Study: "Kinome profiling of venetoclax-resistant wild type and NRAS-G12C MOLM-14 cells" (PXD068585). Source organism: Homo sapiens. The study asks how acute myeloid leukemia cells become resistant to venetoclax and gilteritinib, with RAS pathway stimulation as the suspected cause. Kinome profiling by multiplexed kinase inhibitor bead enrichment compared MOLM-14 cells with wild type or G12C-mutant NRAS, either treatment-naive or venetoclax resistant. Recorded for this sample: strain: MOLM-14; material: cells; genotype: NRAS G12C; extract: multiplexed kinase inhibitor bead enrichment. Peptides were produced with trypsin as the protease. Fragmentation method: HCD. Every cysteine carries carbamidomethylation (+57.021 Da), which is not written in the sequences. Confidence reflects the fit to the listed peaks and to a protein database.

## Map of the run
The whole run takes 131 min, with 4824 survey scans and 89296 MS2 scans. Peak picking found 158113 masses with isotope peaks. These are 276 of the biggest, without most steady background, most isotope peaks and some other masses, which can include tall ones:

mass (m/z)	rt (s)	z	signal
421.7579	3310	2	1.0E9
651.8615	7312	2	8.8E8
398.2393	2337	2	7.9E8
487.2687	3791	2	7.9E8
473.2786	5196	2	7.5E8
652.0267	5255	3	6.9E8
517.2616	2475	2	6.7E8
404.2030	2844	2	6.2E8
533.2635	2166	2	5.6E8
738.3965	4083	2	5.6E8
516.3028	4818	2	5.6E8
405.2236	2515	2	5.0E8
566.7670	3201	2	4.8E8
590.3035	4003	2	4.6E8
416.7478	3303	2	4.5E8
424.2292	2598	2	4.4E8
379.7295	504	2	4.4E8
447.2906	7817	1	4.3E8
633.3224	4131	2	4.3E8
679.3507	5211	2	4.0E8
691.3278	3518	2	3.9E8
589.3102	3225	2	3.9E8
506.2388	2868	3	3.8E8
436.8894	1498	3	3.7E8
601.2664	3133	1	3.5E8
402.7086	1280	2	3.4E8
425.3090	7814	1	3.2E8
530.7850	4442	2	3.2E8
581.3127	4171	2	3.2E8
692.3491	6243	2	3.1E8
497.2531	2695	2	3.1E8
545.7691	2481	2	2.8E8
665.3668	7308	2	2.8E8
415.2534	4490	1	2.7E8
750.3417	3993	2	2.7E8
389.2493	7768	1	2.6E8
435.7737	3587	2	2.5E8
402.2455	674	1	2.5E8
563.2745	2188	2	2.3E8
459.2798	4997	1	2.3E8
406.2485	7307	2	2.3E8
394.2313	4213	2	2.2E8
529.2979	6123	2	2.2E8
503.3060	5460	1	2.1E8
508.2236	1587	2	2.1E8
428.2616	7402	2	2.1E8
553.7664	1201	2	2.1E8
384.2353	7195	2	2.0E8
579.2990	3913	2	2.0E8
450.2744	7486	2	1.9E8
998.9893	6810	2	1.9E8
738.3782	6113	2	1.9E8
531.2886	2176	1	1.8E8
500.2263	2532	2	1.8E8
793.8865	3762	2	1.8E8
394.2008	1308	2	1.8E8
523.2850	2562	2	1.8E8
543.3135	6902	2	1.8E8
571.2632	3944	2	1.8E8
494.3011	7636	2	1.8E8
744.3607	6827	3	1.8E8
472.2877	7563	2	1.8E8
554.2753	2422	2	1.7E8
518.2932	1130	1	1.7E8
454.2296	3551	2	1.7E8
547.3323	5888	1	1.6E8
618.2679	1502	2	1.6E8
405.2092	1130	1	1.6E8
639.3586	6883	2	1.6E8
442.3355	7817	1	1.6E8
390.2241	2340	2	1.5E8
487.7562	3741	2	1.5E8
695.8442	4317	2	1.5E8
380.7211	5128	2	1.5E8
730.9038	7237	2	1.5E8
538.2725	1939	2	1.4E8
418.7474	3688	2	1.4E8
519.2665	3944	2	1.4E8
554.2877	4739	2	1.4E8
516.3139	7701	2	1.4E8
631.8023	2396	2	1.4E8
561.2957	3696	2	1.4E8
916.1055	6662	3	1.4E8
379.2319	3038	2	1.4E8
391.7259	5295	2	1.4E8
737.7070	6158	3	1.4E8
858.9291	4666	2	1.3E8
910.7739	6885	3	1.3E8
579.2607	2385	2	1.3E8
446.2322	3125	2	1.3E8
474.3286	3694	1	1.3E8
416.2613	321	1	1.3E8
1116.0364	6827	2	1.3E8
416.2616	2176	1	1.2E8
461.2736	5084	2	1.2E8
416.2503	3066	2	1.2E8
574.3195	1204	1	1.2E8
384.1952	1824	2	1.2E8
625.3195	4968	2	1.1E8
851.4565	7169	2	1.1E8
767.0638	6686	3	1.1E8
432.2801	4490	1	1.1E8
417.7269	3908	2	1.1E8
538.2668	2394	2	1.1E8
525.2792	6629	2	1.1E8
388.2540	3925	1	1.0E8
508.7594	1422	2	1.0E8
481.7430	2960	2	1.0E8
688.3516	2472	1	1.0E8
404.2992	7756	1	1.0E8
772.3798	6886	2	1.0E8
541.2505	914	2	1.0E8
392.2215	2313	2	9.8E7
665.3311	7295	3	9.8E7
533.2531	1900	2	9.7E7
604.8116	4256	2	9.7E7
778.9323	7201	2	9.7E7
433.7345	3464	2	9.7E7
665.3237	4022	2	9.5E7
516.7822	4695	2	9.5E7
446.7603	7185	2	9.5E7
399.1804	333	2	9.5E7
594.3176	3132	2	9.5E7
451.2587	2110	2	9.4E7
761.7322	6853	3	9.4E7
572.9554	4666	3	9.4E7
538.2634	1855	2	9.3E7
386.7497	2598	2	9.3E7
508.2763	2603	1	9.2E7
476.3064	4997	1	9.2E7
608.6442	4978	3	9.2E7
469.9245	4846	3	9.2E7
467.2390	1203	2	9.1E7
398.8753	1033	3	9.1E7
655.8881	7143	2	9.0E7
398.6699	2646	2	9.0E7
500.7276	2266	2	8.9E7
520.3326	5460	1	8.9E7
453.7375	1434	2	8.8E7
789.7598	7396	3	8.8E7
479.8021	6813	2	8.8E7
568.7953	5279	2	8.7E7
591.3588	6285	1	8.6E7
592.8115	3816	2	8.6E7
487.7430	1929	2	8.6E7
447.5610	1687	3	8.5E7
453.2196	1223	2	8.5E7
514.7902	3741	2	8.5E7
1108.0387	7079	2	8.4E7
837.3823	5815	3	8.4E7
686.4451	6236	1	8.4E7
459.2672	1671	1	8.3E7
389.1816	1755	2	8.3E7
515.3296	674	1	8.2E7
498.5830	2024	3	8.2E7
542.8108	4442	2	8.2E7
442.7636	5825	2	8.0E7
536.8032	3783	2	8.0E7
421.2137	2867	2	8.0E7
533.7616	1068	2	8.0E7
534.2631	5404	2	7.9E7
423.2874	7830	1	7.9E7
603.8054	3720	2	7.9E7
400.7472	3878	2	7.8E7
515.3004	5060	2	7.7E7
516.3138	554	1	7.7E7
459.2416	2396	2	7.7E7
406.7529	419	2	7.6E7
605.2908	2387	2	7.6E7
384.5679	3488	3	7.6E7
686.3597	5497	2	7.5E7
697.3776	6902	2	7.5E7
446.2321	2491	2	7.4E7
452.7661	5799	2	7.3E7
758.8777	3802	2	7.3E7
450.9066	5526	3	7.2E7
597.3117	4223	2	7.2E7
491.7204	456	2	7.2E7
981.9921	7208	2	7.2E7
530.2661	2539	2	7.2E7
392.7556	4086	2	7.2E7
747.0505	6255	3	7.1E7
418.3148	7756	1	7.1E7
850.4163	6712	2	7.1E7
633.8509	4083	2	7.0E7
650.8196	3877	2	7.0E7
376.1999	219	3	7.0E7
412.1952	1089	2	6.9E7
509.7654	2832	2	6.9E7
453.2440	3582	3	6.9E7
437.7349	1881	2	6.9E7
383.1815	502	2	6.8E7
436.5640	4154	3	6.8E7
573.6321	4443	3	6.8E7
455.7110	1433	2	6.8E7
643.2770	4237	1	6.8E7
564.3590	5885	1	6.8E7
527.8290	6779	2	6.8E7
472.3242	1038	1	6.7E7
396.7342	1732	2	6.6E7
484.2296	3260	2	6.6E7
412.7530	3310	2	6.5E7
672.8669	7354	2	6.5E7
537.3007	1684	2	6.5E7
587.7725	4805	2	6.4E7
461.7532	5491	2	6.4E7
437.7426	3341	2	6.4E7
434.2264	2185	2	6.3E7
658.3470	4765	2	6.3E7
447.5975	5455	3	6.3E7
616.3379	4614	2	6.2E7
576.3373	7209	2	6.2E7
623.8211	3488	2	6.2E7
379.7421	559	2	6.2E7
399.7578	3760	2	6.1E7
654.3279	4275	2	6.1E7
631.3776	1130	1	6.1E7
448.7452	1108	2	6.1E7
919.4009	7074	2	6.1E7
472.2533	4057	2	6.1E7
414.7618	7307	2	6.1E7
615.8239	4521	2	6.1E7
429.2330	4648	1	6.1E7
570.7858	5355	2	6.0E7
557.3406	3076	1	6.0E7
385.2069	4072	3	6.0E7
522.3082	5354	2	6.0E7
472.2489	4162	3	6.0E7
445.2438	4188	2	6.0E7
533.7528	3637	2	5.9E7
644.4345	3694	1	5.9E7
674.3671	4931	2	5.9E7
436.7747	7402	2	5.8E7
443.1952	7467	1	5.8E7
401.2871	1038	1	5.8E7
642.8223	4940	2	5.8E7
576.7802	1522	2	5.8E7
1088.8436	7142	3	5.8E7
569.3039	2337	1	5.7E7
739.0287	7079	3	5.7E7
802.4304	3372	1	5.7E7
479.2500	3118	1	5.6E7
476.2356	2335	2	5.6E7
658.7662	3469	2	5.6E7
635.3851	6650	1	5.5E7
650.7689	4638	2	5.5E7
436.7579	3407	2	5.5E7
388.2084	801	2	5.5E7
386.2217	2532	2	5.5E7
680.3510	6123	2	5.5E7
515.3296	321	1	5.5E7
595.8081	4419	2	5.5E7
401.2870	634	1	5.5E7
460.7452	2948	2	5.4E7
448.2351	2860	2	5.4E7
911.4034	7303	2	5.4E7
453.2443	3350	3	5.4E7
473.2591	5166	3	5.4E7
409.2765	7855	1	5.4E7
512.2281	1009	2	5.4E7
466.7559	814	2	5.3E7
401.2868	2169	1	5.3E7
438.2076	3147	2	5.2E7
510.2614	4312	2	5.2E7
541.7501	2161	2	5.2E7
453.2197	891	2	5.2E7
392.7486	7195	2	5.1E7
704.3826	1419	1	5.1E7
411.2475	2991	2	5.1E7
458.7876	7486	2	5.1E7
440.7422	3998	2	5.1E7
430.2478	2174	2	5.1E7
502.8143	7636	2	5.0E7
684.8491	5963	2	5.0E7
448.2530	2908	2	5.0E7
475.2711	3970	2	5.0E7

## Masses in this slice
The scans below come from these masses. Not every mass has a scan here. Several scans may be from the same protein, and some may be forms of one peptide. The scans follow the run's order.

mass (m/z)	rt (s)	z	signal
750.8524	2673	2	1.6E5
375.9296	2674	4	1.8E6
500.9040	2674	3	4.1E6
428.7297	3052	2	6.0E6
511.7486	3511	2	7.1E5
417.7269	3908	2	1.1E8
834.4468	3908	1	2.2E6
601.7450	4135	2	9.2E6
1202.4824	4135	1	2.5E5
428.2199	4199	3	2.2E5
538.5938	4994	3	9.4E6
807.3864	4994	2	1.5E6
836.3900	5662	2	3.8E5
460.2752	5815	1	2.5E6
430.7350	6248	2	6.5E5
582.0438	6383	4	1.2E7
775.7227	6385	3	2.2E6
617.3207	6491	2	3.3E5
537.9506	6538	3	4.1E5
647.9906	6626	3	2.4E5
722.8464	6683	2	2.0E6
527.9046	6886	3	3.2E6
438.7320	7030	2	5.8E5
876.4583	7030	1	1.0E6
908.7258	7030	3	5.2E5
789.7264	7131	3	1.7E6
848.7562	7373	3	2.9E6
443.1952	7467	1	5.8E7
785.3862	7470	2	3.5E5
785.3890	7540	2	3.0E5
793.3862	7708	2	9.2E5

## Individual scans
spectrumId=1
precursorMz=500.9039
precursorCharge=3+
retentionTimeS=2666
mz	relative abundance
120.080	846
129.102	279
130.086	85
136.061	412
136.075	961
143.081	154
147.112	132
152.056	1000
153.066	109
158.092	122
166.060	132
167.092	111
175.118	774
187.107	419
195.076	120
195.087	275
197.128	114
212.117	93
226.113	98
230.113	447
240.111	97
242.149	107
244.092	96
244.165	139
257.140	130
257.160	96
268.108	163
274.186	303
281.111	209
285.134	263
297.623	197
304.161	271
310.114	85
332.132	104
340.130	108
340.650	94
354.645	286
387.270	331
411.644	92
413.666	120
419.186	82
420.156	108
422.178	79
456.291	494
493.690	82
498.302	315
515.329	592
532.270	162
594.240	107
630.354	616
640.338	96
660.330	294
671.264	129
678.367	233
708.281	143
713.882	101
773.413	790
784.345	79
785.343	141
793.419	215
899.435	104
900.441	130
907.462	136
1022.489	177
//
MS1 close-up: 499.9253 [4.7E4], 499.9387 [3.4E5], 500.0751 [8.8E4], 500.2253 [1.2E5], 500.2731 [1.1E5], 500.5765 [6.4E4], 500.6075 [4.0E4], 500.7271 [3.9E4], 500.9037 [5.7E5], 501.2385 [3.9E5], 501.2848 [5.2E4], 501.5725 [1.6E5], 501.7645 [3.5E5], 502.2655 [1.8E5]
Peak annotations:
- y1+ +R, 175.118
- y2+ +V, 274.186
- y3+ +L, 387.270
- y4+ +Q, 515.329
- y5+ +D, 630.354
- y6+ +Y, 793.419
- y7+ +N, 907.462
- y8+ +D, 1022.489
- b2+ +FH, 285.134
- b4++ +GH, 240.111
- b5+ +D, 594.240
- b5++, 297.623
- b6+ +N, 708.281
- b6++, 354.645
- b8++ +YD, 493.690
- y1-NH3+, 158.092
- y2-NH3+, 257.160
- y4-NH3+, 498.302
- a2+, 257.140
- int HG-CO, 167.092
- int HG, 195.087
- int QL, 242.149
- int DQ, 244.092
- int GHD, 310.114
- F immonium, 120.080
- Y immonium, 136.075
Ranked matches:
1. FHGHDNYDQLVR (99%)

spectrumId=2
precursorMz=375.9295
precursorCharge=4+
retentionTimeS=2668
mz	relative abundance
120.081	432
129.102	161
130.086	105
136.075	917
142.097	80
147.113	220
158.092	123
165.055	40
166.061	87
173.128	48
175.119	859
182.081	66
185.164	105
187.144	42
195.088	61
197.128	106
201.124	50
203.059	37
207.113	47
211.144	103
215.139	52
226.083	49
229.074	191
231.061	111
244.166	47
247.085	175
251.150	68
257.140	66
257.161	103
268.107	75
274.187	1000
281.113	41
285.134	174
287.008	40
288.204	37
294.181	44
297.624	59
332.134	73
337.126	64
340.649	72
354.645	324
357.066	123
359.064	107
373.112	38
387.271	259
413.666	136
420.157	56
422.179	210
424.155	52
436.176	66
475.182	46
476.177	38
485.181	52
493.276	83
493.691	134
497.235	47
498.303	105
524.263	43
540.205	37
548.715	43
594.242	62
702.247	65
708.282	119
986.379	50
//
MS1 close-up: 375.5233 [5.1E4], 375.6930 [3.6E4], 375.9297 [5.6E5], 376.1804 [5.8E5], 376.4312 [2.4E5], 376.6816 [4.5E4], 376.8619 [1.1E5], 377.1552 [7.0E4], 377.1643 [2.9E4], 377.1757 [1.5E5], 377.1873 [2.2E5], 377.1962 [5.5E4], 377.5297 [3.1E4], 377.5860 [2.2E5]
The same neutral mass as scan 1, in a different charge state and at about the same time. The peaks in common include scan 1's b5+, b5++, b6+, b6++, b8++, y1+, y2+ and y3+.
Peak annotations:
- y1+ +R, 175.119
- y2+ +V, 274.187
- y3+ +L, 387.271
- b2+ +FH, 285.134
- b5+ +GHD, 594.242
- b5++, 297.624
- b6+ +N, 708.282
- b6++, 354.645
- b7++ +Y, 436.176
- b8+ +D, 986.379
- b8++, 493.691
- y1-NH3+, 158.092
- y2-NH3+, 257.161
- y4-NH3+, 498.303
- b8-NH3++, 485.181
- b9-H2O++, 548.715
- a2+, 257.140
- int HG, 195.088
- int GHDN, 424.155
- F immonium, 120.081
- Y immonium, 136.075
Ranked matches:
1. FHGHDNYDQLVR (99%)

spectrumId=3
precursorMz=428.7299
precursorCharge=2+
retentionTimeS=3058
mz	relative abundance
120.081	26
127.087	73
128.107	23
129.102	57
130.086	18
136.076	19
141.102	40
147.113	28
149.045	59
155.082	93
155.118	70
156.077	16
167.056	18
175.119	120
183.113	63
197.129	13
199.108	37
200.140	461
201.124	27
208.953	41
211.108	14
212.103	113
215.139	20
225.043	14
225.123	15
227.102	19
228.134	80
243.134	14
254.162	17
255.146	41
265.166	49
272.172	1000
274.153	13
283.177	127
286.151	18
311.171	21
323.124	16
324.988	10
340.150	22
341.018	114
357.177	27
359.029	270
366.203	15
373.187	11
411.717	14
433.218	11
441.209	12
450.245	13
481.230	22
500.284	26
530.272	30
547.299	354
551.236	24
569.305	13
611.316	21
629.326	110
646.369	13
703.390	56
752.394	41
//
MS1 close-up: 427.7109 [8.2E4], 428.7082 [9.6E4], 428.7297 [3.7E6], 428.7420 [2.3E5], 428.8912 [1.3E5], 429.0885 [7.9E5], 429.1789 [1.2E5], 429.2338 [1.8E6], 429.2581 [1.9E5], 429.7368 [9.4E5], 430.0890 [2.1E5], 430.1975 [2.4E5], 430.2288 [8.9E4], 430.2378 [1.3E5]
Peak annotations:
- y1+ +R, 175.119
- y2+ +P, 272.172
- y4+ +LD, 500.284
- y5+ +E, 629.326
- b2+ +NI, 228.134
- b3+ +E, 357.177
- y2-H2O+, 254.162
- y2-NH3+, 255.146
- y5-H2O+, 611.316
- b2-NH3+, 211.108
- b3-NH3+, 340.150
- a2+, 200.140
- int IE-CO, 215.139
- int IE-H2O, 225.123
- int IE, 243.134
Ranked matches:
1. NIELDPR (80%)

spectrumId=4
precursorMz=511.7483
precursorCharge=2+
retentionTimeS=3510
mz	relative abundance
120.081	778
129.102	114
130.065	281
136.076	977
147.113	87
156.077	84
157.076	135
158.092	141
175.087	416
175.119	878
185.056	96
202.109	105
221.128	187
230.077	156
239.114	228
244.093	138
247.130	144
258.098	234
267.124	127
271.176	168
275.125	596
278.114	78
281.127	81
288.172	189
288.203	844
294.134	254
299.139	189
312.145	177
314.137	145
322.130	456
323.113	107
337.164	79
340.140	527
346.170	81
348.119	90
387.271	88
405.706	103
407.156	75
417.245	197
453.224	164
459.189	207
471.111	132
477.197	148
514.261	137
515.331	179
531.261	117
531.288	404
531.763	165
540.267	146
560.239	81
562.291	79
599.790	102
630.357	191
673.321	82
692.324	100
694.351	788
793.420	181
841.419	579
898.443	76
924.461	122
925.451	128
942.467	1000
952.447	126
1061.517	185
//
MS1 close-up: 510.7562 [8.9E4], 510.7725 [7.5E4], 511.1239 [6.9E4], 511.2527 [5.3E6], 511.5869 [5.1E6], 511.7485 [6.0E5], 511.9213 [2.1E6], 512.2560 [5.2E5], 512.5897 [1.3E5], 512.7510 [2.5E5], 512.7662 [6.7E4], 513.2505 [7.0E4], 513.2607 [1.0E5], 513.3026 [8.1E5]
Relative to scan 2, the neutral mass is about 478.21 Da lighter. The peaks in common include that scan's y1+ and y3+. Moved by the same mass: scan 2's b6+ to 230.077 (b2+ here).
Peak annotations:
- y1+ +R, 175.119
- y3+ +LV, 387.271
- y4+ +Q, 515.331
- y5+ +D, 630.357
- y6+ +Y, 793.420
- b2+ +DN, 230.077
- y1-NH3+, 158.092
- Y immonium, 136.076
Ranked matches:
1. DNYDQLVR (98%)

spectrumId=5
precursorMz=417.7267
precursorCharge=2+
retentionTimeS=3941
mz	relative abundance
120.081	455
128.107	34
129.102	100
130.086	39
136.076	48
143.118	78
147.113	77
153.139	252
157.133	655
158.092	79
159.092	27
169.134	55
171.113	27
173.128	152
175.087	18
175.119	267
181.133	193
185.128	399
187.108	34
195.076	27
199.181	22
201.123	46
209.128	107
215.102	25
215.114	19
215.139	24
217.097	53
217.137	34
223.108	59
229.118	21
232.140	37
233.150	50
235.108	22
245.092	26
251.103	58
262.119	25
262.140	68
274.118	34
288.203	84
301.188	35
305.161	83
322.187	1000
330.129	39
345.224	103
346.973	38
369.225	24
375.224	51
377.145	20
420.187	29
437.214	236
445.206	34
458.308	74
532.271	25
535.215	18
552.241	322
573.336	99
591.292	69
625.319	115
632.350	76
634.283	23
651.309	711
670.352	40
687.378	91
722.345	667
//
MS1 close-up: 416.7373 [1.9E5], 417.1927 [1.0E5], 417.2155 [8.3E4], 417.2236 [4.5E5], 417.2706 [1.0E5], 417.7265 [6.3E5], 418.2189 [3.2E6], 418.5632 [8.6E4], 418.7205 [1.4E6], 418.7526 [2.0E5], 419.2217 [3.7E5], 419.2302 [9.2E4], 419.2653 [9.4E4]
Peak annotations:
- y1+ +R, 175.119
- y2+ +G, 232.140
- y3+ +L, 345.224
- y4+ +I, 458.308
- y5+ +D, 573.336
- y6+ +N, 687.378
- b2+ +FN, 262.119
- b3+ +D, 377.145
- y1-NH3+, 158.092
- y2-NH3+, 215.114
- y6-NH3+, 670.352
- b2-NH3+, 245.092
- F immonium, 120.081
Ranked matches:
1. FNDILGR (99%)

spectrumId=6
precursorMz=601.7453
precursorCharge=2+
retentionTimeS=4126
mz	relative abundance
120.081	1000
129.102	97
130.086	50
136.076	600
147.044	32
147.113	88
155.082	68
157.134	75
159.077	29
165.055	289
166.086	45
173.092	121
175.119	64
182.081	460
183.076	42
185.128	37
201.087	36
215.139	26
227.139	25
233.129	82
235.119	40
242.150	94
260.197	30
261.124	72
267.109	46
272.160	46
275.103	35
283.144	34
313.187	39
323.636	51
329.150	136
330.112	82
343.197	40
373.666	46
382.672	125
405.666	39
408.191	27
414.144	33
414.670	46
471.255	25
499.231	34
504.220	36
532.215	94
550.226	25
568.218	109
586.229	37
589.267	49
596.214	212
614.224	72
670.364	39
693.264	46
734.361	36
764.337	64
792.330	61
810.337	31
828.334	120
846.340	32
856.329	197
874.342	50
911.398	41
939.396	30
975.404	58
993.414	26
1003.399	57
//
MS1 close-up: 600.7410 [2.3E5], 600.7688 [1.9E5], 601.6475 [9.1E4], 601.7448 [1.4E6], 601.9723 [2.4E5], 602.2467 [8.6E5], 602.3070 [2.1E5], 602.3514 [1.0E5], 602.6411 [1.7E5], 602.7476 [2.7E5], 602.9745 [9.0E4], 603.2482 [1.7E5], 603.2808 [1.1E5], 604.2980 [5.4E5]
Peak annotations:
- y1+ +Y, 182.081
- y2+ +F, 329.150
- y4+ +PY, 589.267
- b2+ +EA, 201.087
- b5+ +M[Oxidation]EH, 614.224
- b7+ +PY, 874.342
- b2-H2O+, 183.076
- b3-H2O+, 330.112
- b5-CH4SO+, 550.226
- b5-H2O+, 596.214
- b6-H2O+, 693.264
- b7-CH4SO+, 810.337
- b7-H2O+, 856.329
- b8-H2O+, 1003.399
- a2+, 173.092
- a5+, 586.229
- a7+, 846.340
- int PY-CO, 233.129
- int HP, 235.119
- int PY, 261.124
- int EH, 267.109
- int PYF, 408.191
- int M[Oxidation]EH, 414.144
- F immonium, 120.081
- Y immonium, 136.076
Ranked matches:
1. EAM[Oxidation]EHPYFY (99%)

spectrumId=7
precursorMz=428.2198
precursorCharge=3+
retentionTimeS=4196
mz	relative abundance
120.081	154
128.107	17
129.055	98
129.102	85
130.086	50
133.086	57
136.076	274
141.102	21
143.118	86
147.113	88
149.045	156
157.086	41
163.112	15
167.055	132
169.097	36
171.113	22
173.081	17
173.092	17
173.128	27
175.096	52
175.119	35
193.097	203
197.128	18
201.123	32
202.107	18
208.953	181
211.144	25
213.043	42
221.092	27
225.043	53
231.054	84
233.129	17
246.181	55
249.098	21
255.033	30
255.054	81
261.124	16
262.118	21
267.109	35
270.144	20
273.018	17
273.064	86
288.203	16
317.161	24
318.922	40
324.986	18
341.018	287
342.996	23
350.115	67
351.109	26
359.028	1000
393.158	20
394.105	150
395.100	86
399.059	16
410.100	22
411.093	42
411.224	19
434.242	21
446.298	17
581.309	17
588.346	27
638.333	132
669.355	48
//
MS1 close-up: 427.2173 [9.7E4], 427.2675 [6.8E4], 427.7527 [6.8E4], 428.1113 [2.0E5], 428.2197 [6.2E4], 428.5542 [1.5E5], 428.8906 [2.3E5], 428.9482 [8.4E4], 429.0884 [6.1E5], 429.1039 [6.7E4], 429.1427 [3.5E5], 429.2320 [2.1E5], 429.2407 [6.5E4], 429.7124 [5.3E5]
Peak annotations:
- y1+ +K, 147.113
- y2+ +V, 246.181
- y3++ +V, 173.128
- y4+ +T, 446.298
- b2+ +EH, 267.109
- y1-H2O+, 129.102
- y1-NH3+, 130.086
- b2-H2O+, 249.098
- F immonium, 120.081
- Y immonium, 136.076
Ranked matches:
1. EHPYFYTVVK (55%)

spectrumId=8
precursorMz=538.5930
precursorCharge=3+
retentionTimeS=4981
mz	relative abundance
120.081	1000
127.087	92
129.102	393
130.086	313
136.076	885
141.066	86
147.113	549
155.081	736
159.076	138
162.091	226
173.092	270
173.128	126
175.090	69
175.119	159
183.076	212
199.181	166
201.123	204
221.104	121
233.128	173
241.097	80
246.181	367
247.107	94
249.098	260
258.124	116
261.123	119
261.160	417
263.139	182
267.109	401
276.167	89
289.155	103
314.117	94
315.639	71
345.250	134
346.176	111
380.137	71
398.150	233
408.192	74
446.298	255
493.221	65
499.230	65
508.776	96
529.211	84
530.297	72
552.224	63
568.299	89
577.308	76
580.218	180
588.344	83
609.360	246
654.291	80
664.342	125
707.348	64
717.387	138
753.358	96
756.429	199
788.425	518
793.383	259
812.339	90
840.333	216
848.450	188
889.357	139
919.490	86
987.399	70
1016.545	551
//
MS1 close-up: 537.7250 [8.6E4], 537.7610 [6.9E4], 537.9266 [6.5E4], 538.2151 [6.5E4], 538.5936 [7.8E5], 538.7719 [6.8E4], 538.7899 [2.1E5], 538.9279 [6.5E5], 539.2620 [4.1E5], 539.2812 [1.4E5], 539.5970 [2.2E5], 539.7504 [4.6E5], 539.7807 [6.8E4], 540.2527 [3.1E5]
Peak annotations:
- y1+ +K, 147.113
- y2+ +V, 246.181
- y3+ +V, 345.250
- y3++, 173.128
- y4+ +T, 446.298
- y5+ +Y, 609.360
- y6+ +F, 756.429
- y7+ +Y, 919.490
- y8+ +P, 1016.545
- y8++, 508.776
- y9++ +H, 577.308
- y11++ +ME, 707.348
- y1-H2O+, 129.102
- y1-NH3+, 130.086
- y9-H2O++, 568.299
- b2-H2O+, 183.076
- b3-H2O+, 314.117
- b5-H2O+, 580.218
- b7-H2O+, 840.333
- b8-H2O+, 987.399
- a2+, 173.092
- int TV, 201.123
- int PY-CO, 233.128
- int EH-H2O, 249.098
- int PY, 261.123
- int EH, 267.109
- int MEH-H2O, 380.137
- int MEH, 398.150
- int PYF, 408.192
- F immonium, 120.081
- Y immonium, 136.076
Ranked matches:
1. EAMEHPYFYTVVK (99%)

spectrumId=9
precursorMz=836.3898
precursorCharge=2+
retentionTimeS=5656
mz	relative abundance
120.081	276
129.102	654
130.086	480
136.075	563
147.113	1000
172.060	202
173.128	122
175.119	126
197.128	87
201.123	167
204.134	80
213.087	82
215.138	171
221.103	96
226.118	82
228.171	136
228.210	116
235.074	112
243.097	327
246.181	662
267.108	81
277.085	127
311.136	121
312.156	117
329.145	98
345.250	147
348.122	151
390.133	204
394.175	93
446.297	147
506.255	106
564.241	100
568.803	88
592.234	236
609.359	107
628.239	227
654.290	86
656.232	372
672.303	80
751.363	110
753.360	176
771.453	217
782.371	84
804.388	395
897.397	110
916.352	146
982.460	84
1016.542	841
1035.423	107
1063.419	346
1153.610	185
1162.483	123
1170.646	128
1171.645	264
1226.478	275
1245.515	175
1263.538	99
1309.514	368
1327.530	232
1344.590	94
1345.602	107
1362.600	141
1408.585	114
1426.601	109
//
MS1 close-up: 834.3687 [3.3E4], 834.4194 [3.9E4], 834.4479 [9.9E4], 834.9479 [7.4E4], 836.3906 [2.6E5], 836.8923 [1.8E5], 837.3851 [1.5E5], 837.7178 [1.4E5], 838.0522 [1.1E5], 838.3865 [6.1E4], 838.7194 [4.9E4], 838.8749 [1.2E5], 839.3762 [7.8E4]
Relative to scan 8, the neutral mass is about 58.01 Da heavier. Shared peaks include scan 8's y1+, y2+, y3+, y4+, y5+ and y8+.
Peak annotations:
- y1+ +K, 147.113
- y2+ +V, 246.181
- y3+ +V, 345.250
- y4+ +T, 446.297
- y5+ +Y, 609.359
- y8+ +PYF, 1016.542
- y9+ +H, 1153.610
- b1+ +[Acetyl]-E, 172.060
- b2+ +A, 243.097
- b3+ +M[Oxidation], 390.133
- b5+ +EH, 656.232
- b7+ +PY, 916.352
- b8+ +F, 1063.419
- b9+ +Y, 1226.478
- b10+ +T, 1327.530
- b11+ +V, 1426.601
- y1-H2O+, 129.102
- y1-NH3+, 130.086
- y2-H2O+, 228.171
- b5-CH4SO+, 592.234
- b9-CH4SO+, 1162.483
- b10-CH4SO+, 1263.538
- b10-H2O+, 1309.514
- b11-CH4SO+, 1362.600
- b11-H2O+, 1408.585
- a5+, 628.239
- a8+, 1035.423
- p-CH4SO++, 804.388
- int TV-CO, 173.128
- int TV, 201.123
- int EH, 267.108
- int M[Oxidation]E, 277.085
- int AM[Oxidation]E, 348.122
- int PYFYT, 672.303
- F immonium, 120.081
- Y immonium, 136.075
Ranked matches:
1. [Acetyl]-EAM[Oxidation]EHPYFYTVVK (90%)

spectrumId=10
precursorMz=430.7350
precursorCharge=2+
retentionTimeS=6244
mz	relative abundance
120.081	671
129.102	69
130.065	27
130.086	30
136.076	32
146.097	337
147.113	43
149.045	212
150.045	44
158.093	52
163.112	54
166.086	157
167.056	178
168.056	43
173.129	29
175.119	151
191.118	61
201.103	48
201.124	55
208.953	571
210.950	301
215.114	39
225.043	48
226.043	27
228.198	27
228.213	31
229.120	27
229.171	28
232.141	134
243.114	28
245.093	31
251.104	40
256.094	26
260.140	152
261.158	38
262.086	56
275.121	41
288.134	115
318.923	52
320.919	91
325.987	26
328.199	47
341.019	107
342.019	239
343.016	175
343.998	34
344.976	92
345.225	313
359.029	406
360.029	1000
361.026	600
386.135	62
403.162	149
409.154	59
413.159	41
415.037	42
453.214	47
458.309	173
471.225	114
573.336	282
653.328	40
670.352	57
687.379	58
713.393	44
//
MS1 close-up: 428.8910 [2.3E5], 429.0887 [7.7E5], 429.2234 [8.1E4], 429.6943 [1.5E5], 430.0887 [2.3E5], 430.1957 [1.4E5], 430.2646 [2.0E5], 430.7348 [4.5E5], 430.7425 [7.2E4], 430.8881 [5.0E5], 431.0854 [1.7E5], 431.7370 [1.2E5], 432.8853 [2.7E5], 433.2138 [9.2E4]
Compared with scan 5, the neutral mass is about 26.02 Da heavier. The peaks in common include scan 5's y1+, y2+, y3+, y4+, y5+ and y6+. Moved by the same mass: that scan's b2+ to 288.134, b3+ to 403.162.
Peak annotations:
- y1+ +R, 175.119
- y2+ +G, 232.141
- y3+ +L, 345.225
- y4+ +I, 458.309
- y5+ +D, 573.336
- y6+ +N, 687.379
- b2+ +[Delta:H(2)C(2)]-FN, 288.134
- b3+ +D, 403.162
- y1-NH3+, 158.093
- y2-NH3+, 215.114
- y3-NH3+, 328.199
- y6-NH3+, 670.352
- b3-NH3+, 386.135
- a1+, 146.097
- a2+, 260.140
- F immonium, 120.081
Ranked matches:
1. [Delta:H(2)C(2)]-FNDILGR (90%)

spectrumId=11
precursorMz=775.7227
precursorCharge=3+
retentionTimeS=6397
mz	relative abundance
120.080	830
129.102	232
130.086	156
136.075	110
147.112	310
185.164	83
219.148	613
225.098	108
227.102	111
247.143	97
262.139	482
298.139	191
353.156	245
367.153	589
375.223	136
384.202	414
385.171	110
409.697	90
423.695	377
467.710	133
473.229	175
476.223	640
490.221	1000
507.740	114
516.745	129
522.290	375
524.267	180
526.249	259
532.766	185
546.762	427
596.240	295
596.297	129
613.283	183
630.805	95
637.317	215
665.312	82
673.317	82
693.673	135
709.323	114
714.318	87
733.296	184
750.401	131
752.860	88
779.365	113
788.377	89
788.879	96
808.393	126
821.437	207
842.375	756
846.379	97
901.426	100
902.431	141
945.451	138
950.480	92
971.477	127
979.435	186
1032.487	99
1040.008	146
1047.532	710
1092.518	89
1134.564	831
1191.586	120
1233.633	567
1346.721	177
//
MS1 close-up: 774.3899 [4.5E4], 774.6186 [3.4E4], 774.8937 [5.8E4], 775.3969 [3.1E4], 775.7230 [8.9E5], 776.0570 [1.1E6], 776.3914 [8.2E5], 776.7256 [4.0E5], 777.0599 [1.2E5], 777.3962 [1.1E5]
Peak annotations:
- y1+ +K, 147.112
- y2+ +D, 262.139
- y3+ +L, 375.223
- y4+ +F, 522.290
- y5+ +D, 637.317
- y6+ +L, 750.401
- y7+ +A, 821.437
- y8+ +E, 950.480
- y9+ +P, 1047.532
- y9++, 524.267
- y10+ +S, 1134.564
- y11+ +V, 1233.633
- y12+ +L, 1346.721
- y17++, 971.477
- y18++ +H, 1040.008
- y18+++, 693.673
- b2+ +FV, 247.143
- b3+ +H, 384.202
- b6+ +SEN, 714.318
- b7+ +Q, 842.375
- b8+ +H, 979.435
- b8++, 490.221
- b9+ +L, 1092.518
- b9++, 546.762
- b10+ +V, 1191.586
- b10++, 596.297
- b13++ +SPE, 752.860
- b14++ +A, 788.377
- b16++ +LD, 902.431
- y1-H2O+, 129.102
- y1-NH3+, 130.086
- b11-H2O++, 630.805
- a2+, 219.148
- int HS, 225.098
- int PE, 227.102
- int PEA, 298.139
- int SPEA, 385.171
- int PEALD, 526.249
- int PEALDF, 673.317
- F immonium, 120.080
- b14++ isotope, 788.879
Ranked matches:
1. FVHSENQHLVSPEALDFLDK (99%)

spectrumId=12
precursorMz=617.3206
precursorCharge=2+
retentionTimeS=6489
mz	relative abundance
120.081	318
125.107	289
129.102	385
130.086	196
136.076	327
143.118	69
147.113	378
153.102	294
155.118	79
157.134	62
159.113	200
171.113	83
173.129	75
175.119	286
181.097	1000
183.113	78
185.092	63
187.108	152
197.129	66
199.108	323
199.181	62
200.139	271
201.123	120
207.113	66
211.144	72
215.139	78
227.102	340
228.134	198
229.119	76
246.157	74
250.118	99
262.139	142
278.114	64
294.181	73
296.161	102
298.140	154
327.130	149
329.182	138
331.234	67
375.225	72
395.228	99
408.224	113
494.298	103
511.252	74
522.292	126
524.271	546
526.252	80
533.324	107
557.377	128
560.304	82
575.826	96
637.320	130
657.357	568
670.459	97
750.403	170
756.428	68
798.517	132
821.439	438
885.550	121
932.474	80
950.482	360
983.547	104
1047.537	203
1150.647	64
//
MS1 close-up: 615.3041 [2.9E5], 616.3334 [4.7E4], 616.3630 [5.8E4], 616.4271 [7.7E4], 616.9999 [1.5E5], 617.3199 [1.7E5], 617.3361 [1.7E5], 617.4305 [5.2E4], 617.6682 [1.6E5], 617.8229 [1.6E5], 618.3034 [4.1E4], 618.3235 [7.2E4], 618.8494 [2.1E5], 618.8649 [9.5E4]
Relative to scan 11, the neutral mass is about 1091.52 Da lighter. The peaks in common include that scan's y3+, y4+, y5+, y6+, y7+, y8+, y9+ and y9++.
Peak annotations:
- y1+ +K, 147.113
- y2+ +D, 262.139
- y3+ +L, 375.225
- y4+ +F, 522.292
- y5+ +D, 637.320
- y6+ +L, 750.403
- y7+ +A, 821.439
- y8+ +E, 950.482
- y9+ +P, 1047.537
- y9++, 524.271
- b2+ +VS, 187.108
- y1-H2O+, 129.102
- y1-NH3+, 130.086
- y8-H2O+, 932.474
- a2+, 159.113
- int PEA, 298.140
- int PEALD, 526.252
- F immonium, 120.081
Ranked matches:
1. VSPEALDFLDK (99%)

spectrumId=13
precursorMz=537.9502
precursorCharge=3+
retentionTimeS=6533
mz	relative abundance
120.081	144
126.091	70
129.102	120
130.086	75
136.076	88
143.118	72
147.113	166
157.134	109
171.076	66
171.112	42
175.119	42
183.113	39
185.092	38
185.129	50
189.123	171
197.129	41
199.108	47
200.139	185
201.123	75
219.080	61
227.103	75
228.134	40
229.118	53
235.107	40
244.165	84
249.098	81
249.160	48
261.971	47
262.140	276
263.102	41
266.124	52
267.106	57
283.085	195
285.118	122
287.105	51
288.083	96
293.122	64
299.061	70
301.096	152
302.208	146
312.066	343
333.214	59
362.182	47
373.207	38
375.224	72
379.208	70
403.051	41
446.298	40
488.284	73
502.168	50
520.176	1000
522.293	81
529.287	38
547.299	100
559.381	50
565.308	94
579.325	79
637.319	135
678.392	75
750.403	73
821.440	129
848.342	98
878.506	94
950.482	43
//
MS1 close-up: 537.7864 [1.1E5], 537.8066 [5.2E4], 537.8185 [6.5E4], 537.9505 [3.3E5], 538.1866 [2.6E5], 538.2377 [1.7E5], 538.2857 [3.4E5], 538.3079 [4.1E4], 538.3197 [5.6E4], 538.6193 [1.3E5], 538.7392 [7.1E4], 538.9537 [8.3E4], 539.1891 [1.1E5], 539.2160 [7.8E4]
Against scan 12, the neutral mass is about 378.20 Da heavier. The peaks in common include scan 12's y1+, y2+, y3+, y4+, y5+, y6+, y7+ and y8+. Moved by the same mass: scan 12's b2+ to 565.308 (b5+ here).
Peak annotations:
- y1+ +K, 147.113
- y2+ +D, 262.140
- y3+ +L, 375.224
- y4+ +F, 522.293
- y5+ +D, 637.319
- y6+ +L, 750.403
- y7+ +A, 821.440
- y8+ +E, 950.482
- b2+ +QH, 266.124
- b3+ +L, 379.208
- b5+ +VS, 565.308
- y1-H2O+, 129.102
- y1-NH3+, 130.086
- b2-NH3+, 249.098
- b3-NH3+, 362.182
- b5-H2O+, 547.299
- F immonium, 120.081
Ranked matches:
1. QHLVSPEALDFLDK (99%)

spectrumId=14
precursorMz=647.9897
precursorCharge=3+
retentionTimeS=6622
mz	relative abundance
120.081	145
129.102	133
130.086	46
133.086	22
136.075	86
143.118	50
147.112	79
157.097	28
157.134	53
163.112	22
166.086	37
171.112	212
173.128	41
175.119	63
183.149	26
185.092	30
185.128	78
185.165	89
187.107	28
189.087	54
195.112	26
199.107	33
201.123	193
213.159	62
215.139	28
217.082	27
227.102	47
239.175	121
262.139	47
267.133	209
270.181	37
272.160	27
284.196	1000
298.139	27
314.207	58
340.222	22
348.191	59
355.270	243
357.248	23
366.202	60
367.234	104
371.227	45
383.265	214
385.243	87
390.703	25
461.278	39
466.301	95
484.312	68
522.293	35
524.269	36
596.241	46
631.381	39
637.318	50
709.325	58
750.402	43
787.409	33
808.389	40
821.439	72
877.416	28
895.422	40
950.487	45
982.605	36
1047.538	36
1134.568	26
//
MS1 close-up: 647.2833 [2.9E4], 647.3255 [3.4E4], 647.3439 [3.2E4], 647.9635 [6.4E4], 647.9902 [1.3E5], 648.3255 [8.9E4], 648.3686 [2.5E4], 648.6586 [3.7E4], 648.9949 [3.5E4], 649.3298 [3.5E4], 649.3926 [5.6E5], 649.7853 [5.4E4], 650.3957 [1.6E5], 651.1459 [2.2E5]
Relative to scan 13, the neutral mass is about 330.12 Da heavier. The peaks in common include scan 13's y1+, y2+, y4+, y5+, y6+, y7+ and y8+. Moved by the same mass: that scan's b2+ to 596.241 (b5+ here), b3+ to 709.325 (b6+ here), b5+ to 895.422 (b8+ here).
Peak annotations:
- y1+ +K, 147.112
- y2+ +D, 262.139
- y4+ +FL, 522.293
- y5+ +D, 637.318
- y6+ +L, 750.402
- y7+ +A, 821.439
- y8+ +E, 950.487
- y9+ +P, 1047.538
- y9++, 524.269
- y10+ +S, 1134.568
- b2+ +SE, 217.082
- b5+ +NQH, 596.241
- b6+ +L, 709.325
- b7+ +V, 808.389
- b8+ +S, 895.422
- y1-H2O+, 129.102
- y1-NH3+, 130.086
- b8-H2O+, 877.416
- a2+, 189.087
- F immonium, 120.081
Ranked matches:
1. SENQHLVSPEALDFLDK (99%)

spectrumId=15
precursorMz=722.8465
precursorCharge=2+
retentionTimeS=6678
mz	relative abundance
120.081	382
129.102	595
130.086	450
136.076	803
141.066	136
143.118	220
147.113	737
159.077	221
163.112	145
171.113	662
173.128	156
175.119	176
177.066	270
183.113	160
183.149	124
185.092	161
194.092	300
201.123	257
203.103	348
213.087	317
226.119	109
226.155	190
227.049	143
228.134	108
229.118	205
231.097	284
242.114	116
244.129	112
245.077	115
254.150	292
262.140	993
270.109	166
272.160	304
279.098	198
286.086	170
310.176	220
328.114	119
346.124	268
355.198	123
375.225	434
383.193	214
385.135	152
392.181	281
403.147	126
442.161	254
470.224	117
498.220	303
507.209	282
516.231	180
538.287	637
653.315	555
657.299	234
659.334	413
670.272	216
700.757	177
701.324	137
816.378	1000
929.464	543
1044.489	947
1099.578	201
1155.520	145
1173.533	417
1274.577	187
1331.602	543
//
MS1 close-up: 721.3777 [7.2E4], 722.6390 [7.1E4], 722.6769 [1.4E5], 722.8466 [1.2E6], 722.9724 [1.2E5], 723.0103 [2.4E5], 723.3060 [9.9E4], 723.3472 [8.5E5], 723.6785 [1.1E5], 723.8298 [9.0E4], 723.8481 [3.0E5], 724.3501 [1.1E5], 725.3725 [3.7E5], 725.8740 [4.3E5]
Peak annotations:
- y1+ +K, 147.113
- y2+ +D, 262.140
- y3+ +I, 375.225
- y4+ +Y, 538.287
- y5+ +D, 653.315
- y6+ +Y, 816.378
- y7+ +L, 929.464
- y8+ +D, 1044.489
- y9+ +E, 1173.533
- y10+ +T, 1274.577
- y11+ +G, 1331.602
- b2+ +LG, 171.113
- b3+ +T, 272.160
- b5+ +ED, 516.231
- y1-H2O+, 129.102
- y1-NH3+, 130.086
- y2-H2O+, 244.129
- y9-H2O+, 1155.520
- y11-H2O++, 657.299
- b3-H2O+, 254.150
- b4-H2O+, 383.193
- b5-H2O+, 498.220
- a2+, 143.118
- int GT-H2O, 141.066
- int GT, 159.077
- int DL-CO, 201.123
- int TE-CO, 203.103
- int TE-H2O, 213.087
- int DL, 229.118
- int TE, 231.097
- int ED, 245.077
- int YD, 279.098
- int TED-H2O, 328.114
- int TED, 346.124
- int DLY, 392.181
- int GTED, 403.147
- int YDY, 442.161
- int DLYD, 507.209
- Y immonium, 136.076
Ranked matches:
1. LGTEDLYDYIDK (99%)

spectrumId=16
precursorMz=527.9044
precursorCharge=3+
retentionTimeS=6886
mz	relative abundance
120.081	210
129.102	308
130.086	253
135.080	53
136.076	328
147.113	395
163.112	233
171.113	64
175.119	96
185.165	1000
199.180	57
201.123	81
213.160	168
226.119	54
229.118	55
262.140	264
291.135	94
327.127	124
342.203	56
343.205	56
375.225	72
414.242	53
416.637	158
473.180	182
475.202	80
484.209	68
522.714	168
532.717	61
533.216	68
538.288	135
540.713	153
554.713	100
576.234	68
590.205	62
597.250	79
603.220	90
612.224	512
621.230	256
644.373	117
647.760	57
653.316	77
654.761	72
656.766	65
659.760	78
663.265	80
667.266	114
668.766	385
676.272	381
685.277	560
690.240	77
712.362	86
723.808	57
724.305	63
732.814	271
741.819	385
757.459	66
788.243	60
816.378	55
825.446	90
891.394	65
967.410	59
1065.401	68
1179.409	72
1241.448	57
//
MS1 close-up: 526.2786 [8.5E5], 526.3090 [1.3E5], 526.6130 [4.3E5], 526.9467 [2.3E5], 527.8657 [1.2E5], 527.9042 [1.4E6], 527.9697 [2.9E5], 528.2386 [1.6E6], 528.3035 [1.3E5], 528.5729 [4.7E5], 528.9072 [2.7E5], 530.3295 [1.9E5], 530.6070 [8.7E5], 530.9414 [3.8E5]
Peak annotations: nothing assigned
Ranked matches: unknown

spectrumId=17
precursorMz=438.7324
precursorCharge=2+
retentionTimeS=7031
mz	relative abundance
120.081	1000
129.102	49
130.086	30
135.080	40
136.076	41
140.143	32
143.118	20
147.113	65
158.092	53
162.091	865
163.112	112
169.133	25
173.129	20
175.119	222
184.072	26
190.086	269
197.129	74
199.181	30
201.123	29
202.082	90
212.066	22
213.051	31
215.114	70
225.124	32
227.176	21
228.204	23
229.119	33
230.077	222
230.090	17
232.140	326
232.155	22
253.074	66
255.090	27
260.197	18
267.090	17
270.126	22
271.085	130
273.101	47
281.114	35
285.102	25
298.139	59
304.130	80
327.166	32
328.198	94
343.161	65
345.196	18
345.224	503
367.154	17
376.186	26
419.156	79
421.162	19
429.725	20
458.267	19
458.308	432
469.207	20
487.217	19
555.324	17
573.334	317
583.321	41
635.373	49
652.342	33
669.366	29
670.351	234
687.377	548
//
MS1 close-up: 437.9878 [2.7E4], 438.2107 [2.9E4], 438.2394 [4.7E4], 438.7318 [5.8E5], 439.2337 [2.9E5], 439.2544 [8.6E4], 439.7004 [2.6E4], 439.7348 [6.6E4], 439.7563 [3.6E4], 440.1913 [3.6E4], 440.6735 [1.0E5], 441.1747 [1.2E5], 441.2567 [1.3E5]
Relative to scan 5, this peptide measures about 42.01 Da heavier. Shared peaks include that scan's y1+, y2+, y3+, y4+, y5+ and y6+. Moved by the same mass: that scan's b2+ to 304.130, b3+ to 419.156.
Peak annotations:
- y1+ +R, 175.119
- y2+ +G, 232.140
- y3+ +L, 345.224
- y4+ +I, 458.308
- y5+ +D, 573.334
- y6+ +N, 687.377
- b1+ +[Acetyl]-F, 190.086
- b2+ +N, 304.130
- b3+ +D, 419.156
- y1-NH3+, 158.092
- y2-NH3+, 215.114
- y3-NH3+, 328.198
- y5-H2O+, 555.324
- y6-H2O+, 669.366
- y6-NH3+, 670.351
- a1+, 162.091
- p-H2O++, 429.725
- int IL-CO, 199.181
- int DI-CO, 201.123
- int ND-CO, 202.082
- int IL, 227.176
- int DI, 229.119
- int ND, 230.077
- int NDI, 343.161
- F immonium, 120.081
Ranked matches:
1. [Acetyl]-FNDILGR (90%)

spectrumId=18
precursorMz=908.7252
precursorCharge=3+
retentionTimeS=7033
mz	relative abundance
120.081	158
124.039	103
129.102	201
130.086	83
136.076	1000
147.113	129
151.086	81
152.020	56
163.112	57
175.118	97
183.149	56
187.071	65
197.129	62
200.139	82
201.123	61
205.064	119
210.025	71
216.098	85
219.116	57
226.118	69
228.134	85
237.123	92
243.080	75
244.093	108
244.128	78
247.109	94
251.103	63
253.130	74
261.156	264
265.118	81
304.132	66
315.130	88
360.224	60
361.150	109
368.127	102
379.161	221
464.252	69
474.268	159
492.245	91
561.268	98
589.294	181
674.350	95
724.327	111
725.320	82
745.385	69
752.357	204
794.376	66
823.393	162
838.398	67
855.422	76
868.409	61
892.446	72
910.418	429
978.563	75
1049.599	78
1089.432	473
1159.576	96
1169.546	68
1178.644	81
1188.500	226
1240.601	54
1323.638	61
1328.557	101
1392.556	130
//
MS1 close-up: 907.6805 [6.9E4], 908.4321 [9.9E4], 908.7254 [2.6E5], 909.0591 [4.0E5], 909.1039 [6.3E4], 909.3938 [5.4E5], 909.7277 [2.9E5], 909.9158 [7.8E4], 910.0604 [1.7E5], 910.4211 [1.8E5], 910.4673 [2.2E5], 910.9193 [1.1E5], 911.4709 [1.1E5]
Peak annotations: nothing assigned
Ranked matches: unknown

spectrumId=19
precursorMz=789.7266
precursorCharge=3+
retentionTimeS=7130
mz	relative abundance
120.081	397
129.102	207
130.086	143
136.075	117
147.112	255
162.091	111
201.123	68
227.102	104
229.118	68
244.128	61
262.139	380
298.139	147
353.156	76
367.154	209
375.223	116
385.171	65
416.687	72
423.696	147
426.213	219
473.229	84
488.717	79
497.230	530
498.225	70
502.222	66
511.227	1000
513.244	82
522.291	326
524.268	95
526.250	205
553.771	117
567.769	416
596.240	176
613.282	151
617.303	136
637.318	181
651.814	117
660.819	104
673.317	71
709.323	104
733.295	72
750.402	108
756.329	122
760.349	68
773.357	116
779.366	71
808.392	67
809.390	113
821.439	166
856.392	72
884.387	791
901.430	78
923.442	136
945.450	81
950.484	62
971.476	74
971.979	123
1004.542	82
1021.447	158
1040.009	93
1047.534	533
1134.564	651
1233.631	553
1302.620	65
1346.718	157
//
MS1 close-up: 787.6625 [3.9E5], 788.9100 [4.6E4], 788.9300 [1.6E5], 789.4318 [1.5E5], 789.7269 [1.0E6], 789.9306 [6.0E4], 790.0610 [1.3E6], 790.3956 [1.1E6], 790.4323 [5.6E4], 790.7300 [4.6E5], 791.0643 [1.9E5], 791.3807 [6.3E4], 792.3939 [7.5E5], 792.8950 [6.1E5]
Relative to scan 11, this peptide measures about 42.01 Da heavier. Recurring here: that scan's y8+, y9+, y9++, y10+, y11+, y12+, y17++ and y18++. Shifted by that mass, divided by the ion's charge: that scan's b3+ to 426.213, b6+ to 756.329, b7+ to 884.387, b8+ to 1021.447, b8++ to 511.227.
Peak annotations:
- y1+ +K, 147.112
- y2+ +D, 262.139
- y3+ +L, 375.223
- y4+ +F, 522.291
- y5+ +D, 637.318
- y6+ +L, 750.402
- y7+ +A, 821.439
- y8+ +E, 950.484
- y9+ +P, 1047.534
- y9++, 524.268
- y10+ +S, 1134.564
- y11+ +V, 1233.631
- y12+ +L, 1346.718
- y17++, 971.476
- y18++ +H, 1040.009
- b3+ +[Acetyl]-FVH, 426.213
- b4+ +S, 513.244
- b6+ +EN, 756.329
- b7+ +Q, 884.387
- b8+ +H, 1021.447
- b8++, 511.227
- b9++ +L, 567.769
- b10++ +V, 617.303
- b11++ +S, 660.819
- b14++ +PEA, 809.390
- b16++ +LD, 923.442
- y1-H2O+, 129.102
- y1-NH3+, 130.086
- y2-H2O+, 244.128
- b8-H2O++, 502.222
- b11-H2O+, 1302.620
- b11-H2O++, 651.814
- a1+, 162.091
- a7+, 856.392
- int LD-CO, 201.123
- int PE, 227.102
- int LD, 229.118
- int PEA, 298.139
- int SPEA, 385.171
- int PEALD, 526.250
- int PEALDF, 673.317
- F immonium, 120.081
- y17++ isotope, 971.979
Ranked matches:
1. [Acetyl]-FVHSENQHLVSPEALDFLDK (70%)

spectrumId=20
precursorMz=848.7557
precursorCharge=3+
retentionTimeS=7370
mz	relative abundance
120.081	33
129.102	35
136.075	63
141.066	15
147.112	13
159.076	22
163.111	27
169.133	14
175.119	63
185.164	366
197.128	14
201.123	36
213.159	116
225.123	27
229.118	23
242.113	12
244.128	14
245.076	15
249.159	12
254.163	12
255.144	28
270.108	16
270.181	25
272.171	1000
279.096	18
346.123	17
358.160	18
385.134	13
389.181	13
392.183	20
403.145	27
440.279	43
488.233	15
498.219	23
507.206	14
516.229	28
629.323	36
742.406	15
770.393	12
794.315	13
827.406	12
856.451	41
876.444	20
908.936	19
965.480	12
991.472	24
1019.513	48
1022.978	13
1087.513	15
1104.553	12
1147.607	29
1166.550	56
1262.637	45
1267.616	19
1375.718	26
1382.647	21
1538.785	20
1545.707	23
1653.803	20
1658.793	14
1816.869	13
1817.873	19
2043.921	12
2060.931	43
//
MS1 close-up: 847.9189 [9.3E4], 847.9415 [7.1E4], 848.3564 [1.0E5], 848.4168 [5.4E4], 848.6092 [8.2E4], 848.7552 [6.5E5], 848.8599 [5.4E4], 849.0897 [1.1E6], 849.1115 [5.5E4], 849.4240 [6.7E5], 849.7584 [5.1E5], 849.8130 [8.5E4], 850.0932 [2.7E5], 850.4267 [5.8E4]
Peak annotations:
- y1+ +R, 175.119
- y2+ +P, 272.171
- y5+ +ELD, 629.323
- y6+ +I, 742.406
- y7+ +N, 856.451
- y8+ +Y, 1019.513
- y9+ +K, 1147.607
- y10+ +D, 1262.637
- y11+ +I, 1375.718
- y12+ +Y, 1538.785
- y13+ +D, 1653.803
- y13++, 827.406
- y14+ +Y, 1816.869
- y14++, 908.936
- y15++ +L, 965.480
- y17++ +ED, 1087.513
- y19++ +GT, 1166.550
- b2+ +VL, 213.159
- b3+ +G, 270.181
- y2-NH3+, 255.144
- a2+, 185.164
- int GT-H2O, 141.066
- int GT, 159.076
- int DL-CO, 201.123
- int DL, 229.118
- int DK, 244.128
- int ED, 245.076
- int YD, 279.096
- int TED, 346.123
- int EDL, 358.160
- int DLY, 392.183
- int GTED, 403.145
- int DLYD, 507.206
- Y immonium, 136.075
- y14+ isotope, 1817.873
Ranked matches:
1. VLGTEDLYDYIDKYNIELDPR (99%)

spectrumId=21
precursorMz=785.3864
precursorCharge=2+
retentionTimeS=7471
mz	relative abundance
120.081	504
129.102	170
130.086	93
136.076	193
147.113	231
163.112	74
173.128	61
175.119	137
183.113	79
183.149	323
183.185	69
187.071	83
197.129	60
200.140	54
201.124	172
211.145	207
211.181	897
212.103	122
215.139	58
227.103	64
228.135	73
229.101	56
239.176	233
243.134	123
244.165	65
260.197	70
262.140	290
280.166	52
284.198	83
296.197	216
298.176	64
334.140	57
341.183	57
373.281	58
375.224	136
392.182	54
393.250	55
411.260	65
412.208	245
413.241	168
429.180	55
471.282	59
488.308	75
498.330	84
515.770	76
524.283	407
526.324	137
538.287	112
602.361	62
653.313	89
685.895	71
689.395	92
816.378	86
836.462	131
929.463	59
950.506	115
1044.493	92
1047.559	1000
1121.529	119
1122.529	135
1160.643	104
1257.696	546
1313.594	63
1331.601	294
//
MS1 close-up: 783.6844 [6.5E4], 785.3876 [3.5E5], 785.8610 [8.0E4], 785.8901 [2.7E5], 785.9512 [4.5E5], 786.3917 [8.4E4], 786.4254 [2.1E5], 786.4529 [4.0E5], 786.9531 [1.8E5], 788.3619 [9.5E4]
Relative to scan 15, this peptide measures about 125.08 Da heavier. The peaks in common include scan 15's y2+, y3+, y4+, y5+, y6+, y7+, y8+ and y11+. Shifted by that mass: that scan's b2+ to 296.197 (b3+ here).
Peak annotations:
- y1+ +K, 147.113
- y2+ +D, 262.140
- y3+ +I, 375.224
- y4+ +Y, 538.287
- y5+ +D, 653.313
- y6+ +Y, 816.378
- y7+ +L, 929.463
- y8+ +D, 1044.493
- y11+ +GTE, 1331.601
- b2+ +[Delta:H(2)C(2)]-VL, 239.176
- b3+ +G, 296.197
- y1-H2O+, 129.102
- y1-NH3+, 130.086
- y11-H2O+, 1313.594
- a2+, 211.181
- int DLY, 392.182
- Y immonium, 136.076
Ranked matches:
1. [Delta:H(2)C(2)]-VLGTEDLYDYIDK (85%)

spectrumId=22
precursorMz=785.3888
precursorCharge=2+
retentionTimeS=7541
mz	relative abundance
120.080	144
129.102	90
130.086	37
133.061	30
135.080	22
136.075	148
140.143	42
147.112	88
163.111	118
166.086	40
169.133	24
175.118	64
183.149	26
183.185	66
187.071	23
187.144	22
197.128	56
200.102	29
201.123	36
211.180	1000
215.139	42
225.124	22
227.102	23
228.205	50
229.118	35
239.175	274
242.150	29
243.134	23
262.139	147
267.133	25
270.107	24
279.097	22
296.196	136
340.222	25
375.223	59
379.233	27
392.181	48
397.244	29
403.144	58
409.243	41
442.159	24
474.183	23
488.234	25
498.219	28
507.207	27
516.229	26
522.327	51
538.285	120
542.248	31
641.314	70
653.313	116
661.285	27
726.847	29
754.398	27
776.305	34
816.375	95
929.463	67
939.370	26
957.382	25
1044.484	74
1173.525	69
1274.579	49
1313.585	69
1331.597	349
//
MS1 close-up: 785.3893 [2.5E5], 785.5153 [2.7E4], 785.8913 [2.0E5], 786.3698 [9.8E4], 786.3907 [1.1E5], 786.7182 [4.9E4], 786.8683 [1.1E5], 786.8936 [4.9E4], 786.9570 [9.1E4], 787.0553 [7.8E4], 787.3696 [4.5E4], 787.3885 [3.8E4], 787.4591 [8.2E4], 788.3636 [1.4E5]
Same precursor as scan 21. The peaks in common include scan 21's y2+, y3+, y4+, y5+, y6+, y7+, y8+ and y11+.
Peak annotations:
- y1+ +K, 147.112
- y2+ +D, 262.139
- y3+ +I, 375.223
- y4+ +Y, 538.285
- y5+ +D, 653.313
- y6+ +Y, 816.375
- y7+ +L, 929.463
- y8+ +D, 1044.484
- y9+ +E, 1173.525
- y10+ +T, 1274.579
- y11+ +G, 1331.597
- b2+ +[Delta:H(2)C(2)]-VL, 239.175
- b3+ +G, 296.196
- b4+ +T, 397.244
- b6+ +ED, 641.314
- b7+ +L, 754.398
- y1-H2O+, 129.102
- y1-NH3+, 130.086
- y11-H2O+, 1313.585
- b4-H2O+, 379.233
- a2+, 211.180
- int DL-CO, 201.123
- int DL, 229.118
- int YD, 279.097
- int DLY, 392.181
- int GTED, 403.144
- int YDY, 442.159
- int DLYD, 507.207
- Y immonium, 136.075
Ranked matches:
1. [Delta:H(2)C(2)]-VLGTEDLYDYIDK (80%)

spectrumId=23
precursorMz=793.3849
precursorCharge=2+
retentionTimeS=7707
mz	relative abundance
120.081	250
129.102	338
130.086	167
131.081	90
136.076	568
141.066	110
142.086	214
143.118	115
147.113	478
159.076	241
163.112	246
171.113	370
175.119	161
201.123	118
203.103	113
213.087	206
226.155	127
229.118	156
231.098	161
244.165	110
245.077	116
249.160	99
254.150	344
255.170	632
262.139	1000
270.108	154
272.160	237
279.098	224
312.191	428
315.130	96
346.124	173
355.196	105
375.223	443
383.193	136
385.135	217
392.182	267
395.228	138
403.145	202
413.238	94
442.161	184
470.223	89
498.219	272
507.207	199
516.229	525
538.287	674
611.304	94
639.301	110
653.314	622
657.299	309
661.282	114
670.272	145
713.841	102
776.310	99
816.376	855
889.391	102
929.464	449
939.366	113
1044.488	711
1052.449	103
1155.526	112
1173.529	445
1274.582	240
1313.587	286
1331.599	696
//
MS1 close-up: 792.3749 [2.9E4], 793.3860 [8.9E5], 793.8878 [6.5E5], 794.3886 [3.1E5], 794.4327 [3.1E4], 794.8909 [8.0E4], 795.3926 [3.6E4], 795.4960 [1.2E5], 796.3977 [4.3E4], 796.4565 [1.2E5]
Compared with scan 21, the neutral mass is about 16.00 Da heavier. Shared peaks include scan 21's y2+, y3+, y4+, y5+, y6+, y7+, y8+ and y11+. Moved by the same mass: scan 21's b2+ to 255.170, b3+ to 312.191.
Peak annotations:
- y1+ +K, 147.113
- y2+ +D, 262.139
- y3+ +I, 375.223
- y4+ +Y, 538.287
- y5+ +D, 653.314
- y6+ +Y, 816.376
- y7+ +L, 929.464
- y8+ +D, 1044.488
- y9+ +E, 1173.529
- y10+ +T, 1274.582
- y11+ +G, 1331.599
- b1+ +[Acetyl]-V, 142.086
- b2+ +L, 255.170
- b3+ +G, 312.191
- b4+ +T, 413.238
- y1-H2O+, 129.102
- y1-NH3+, 130.086
- y9-H2O+, 1155.526
- y11-H2O+, 1313.587
- y12-H2O++, 713.841
- b4-H2O+, 395.228
- b6-H2O+, 639.301
- int GT-CO, 131.081
- int GT-H2O, 141.066
- int LG-CO, 143.118
- int GT, 159.076
- int LG, 171.113
- int DL-CO, 201.123
- int TE-CO, 203.103
- int TE-H2O, 213.087
- int DL, 229.118
- int TE, 231.098
- int ED, 245.077
- int LGT-H2O, 254.150
- int LGT, 272.160
- int YD, 279.098
- int TED, 346.124
- int DLY, 392.182
- int GTED, 403.145
- int YDY, 442.161
- int DLYD, 507.207
- Y immonium, 136.076
Ranked matches:
1. [Acetyl]-VLGTEDLYDYIDK (85%)

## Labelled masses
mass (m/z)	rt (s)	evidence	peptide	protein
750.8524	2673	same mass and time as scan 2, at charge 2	FHGHDNYDQLVR	CSNK2A1
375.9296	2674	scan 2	FHGHDNYDQLVR	CSNK2A1
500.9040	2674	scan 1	FHGHDNYDQLVR	CSNK2A1
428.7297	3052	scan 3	NIELDPR (uncertain)	CSNK2A1 (or a close relative), if the peptide is right
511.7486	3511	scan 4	DNYDQLVR	CSNK2A1 (or a close relative)
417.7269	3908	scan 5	FNDILGR	CSNK2A1 (or a close relative)
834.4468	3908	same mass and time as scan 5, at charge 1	FNDILGR	CSNK2A1 (or a close relative)
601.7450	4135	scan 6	EAM[Oxidation]EHPYFY	CSNK2A1 (or a close relative)
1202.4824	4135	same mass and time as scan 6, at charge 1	EAM[Oxidation]EHPYFY	CSNK2A1 (or a close relative)
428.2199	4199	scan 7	EHPYFYTVVK (uncertain)	CSNK2A1 (or a close relative), if the peptide is right
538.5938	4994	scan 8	EAMEHPYFYTVVK	CSNK2A1 (or a close relative)
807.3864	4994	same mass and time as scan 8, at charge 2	EAMEHPYFYTVVK	CSNK2A1 (or a close relative)
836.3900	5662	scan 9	[Acetyl]-EAM[Oxidation]EHPYFYTVVK	CSNK2A1 (or a close relative)
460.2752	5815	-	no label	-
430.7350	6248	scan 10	[Delta:H(2)C(2)]-FNDILGR	CSNK2A1 (or a close relative)
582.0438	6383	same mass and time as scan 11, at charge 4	FVHSENQHLVSPEALDFLDK	CSNK2A1 (or a close relative)
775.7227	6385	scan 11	FVHSENQHLVSPEALDFLDK	CSNK2A1 (or a close relative)
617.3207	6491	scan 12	VSPEALDFLDK	CSNK2A1 (or a close relative)
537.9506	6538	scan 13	QHLVSPEALDFLDK	CSNK2A1 (or a close relative)
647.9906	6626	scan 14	SENQHLVSPEALDFLDK	CSNK2A1 (or a close relative)
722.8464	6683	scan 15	LGTEDLYDYIDK	CSNK2A1
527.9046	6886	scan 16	no label	-
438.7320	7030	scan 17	[Acetyl]-FNDILGR	CSNK2A1 (or a close relative)
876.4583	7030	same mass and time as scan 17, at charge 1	[Acetyl]-FNDILGR	CSNK2A1 (or a close relative)
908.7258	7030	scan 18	no label	-
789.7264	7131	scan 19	[Acetyl]-FVHSENQHLVSPEALDFLDK (uncertain)	CSNK2A1 (or a close relative), if the peptide is right
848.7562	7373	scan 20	VLGTEDLYDYIDKYNIELDPR	CSNK2A1
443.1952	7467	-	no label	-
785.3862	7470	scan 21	[Delta:H(2)C(2)]-VLGTEDLYDYIDK	CSNK2A1
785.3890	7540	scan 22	[Delta:H(2)C(2)]-VLGTEDLYDYIDK (uncertain)	CSNK2A1, if the peptide is right
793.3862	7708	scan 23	[Acetyl]-VLGTEDLYDYIDK	CSNK2A1

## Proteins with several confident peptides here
- Scans 1, 2, 4, 5, 6, 8, 9, 10, 11, 12, 13, 14, 15, 17, 20, 21 and 23: 12 peptides of Casein kinase II subunit alpha (CSNK2A1, P68400). These scans cover residues 233-244, 248-275, 284-303 and 317-329 of its 391 residues. 8 of the peptides could also come from a close relative. Scans 3, 7, 19 and 22 may belong here too.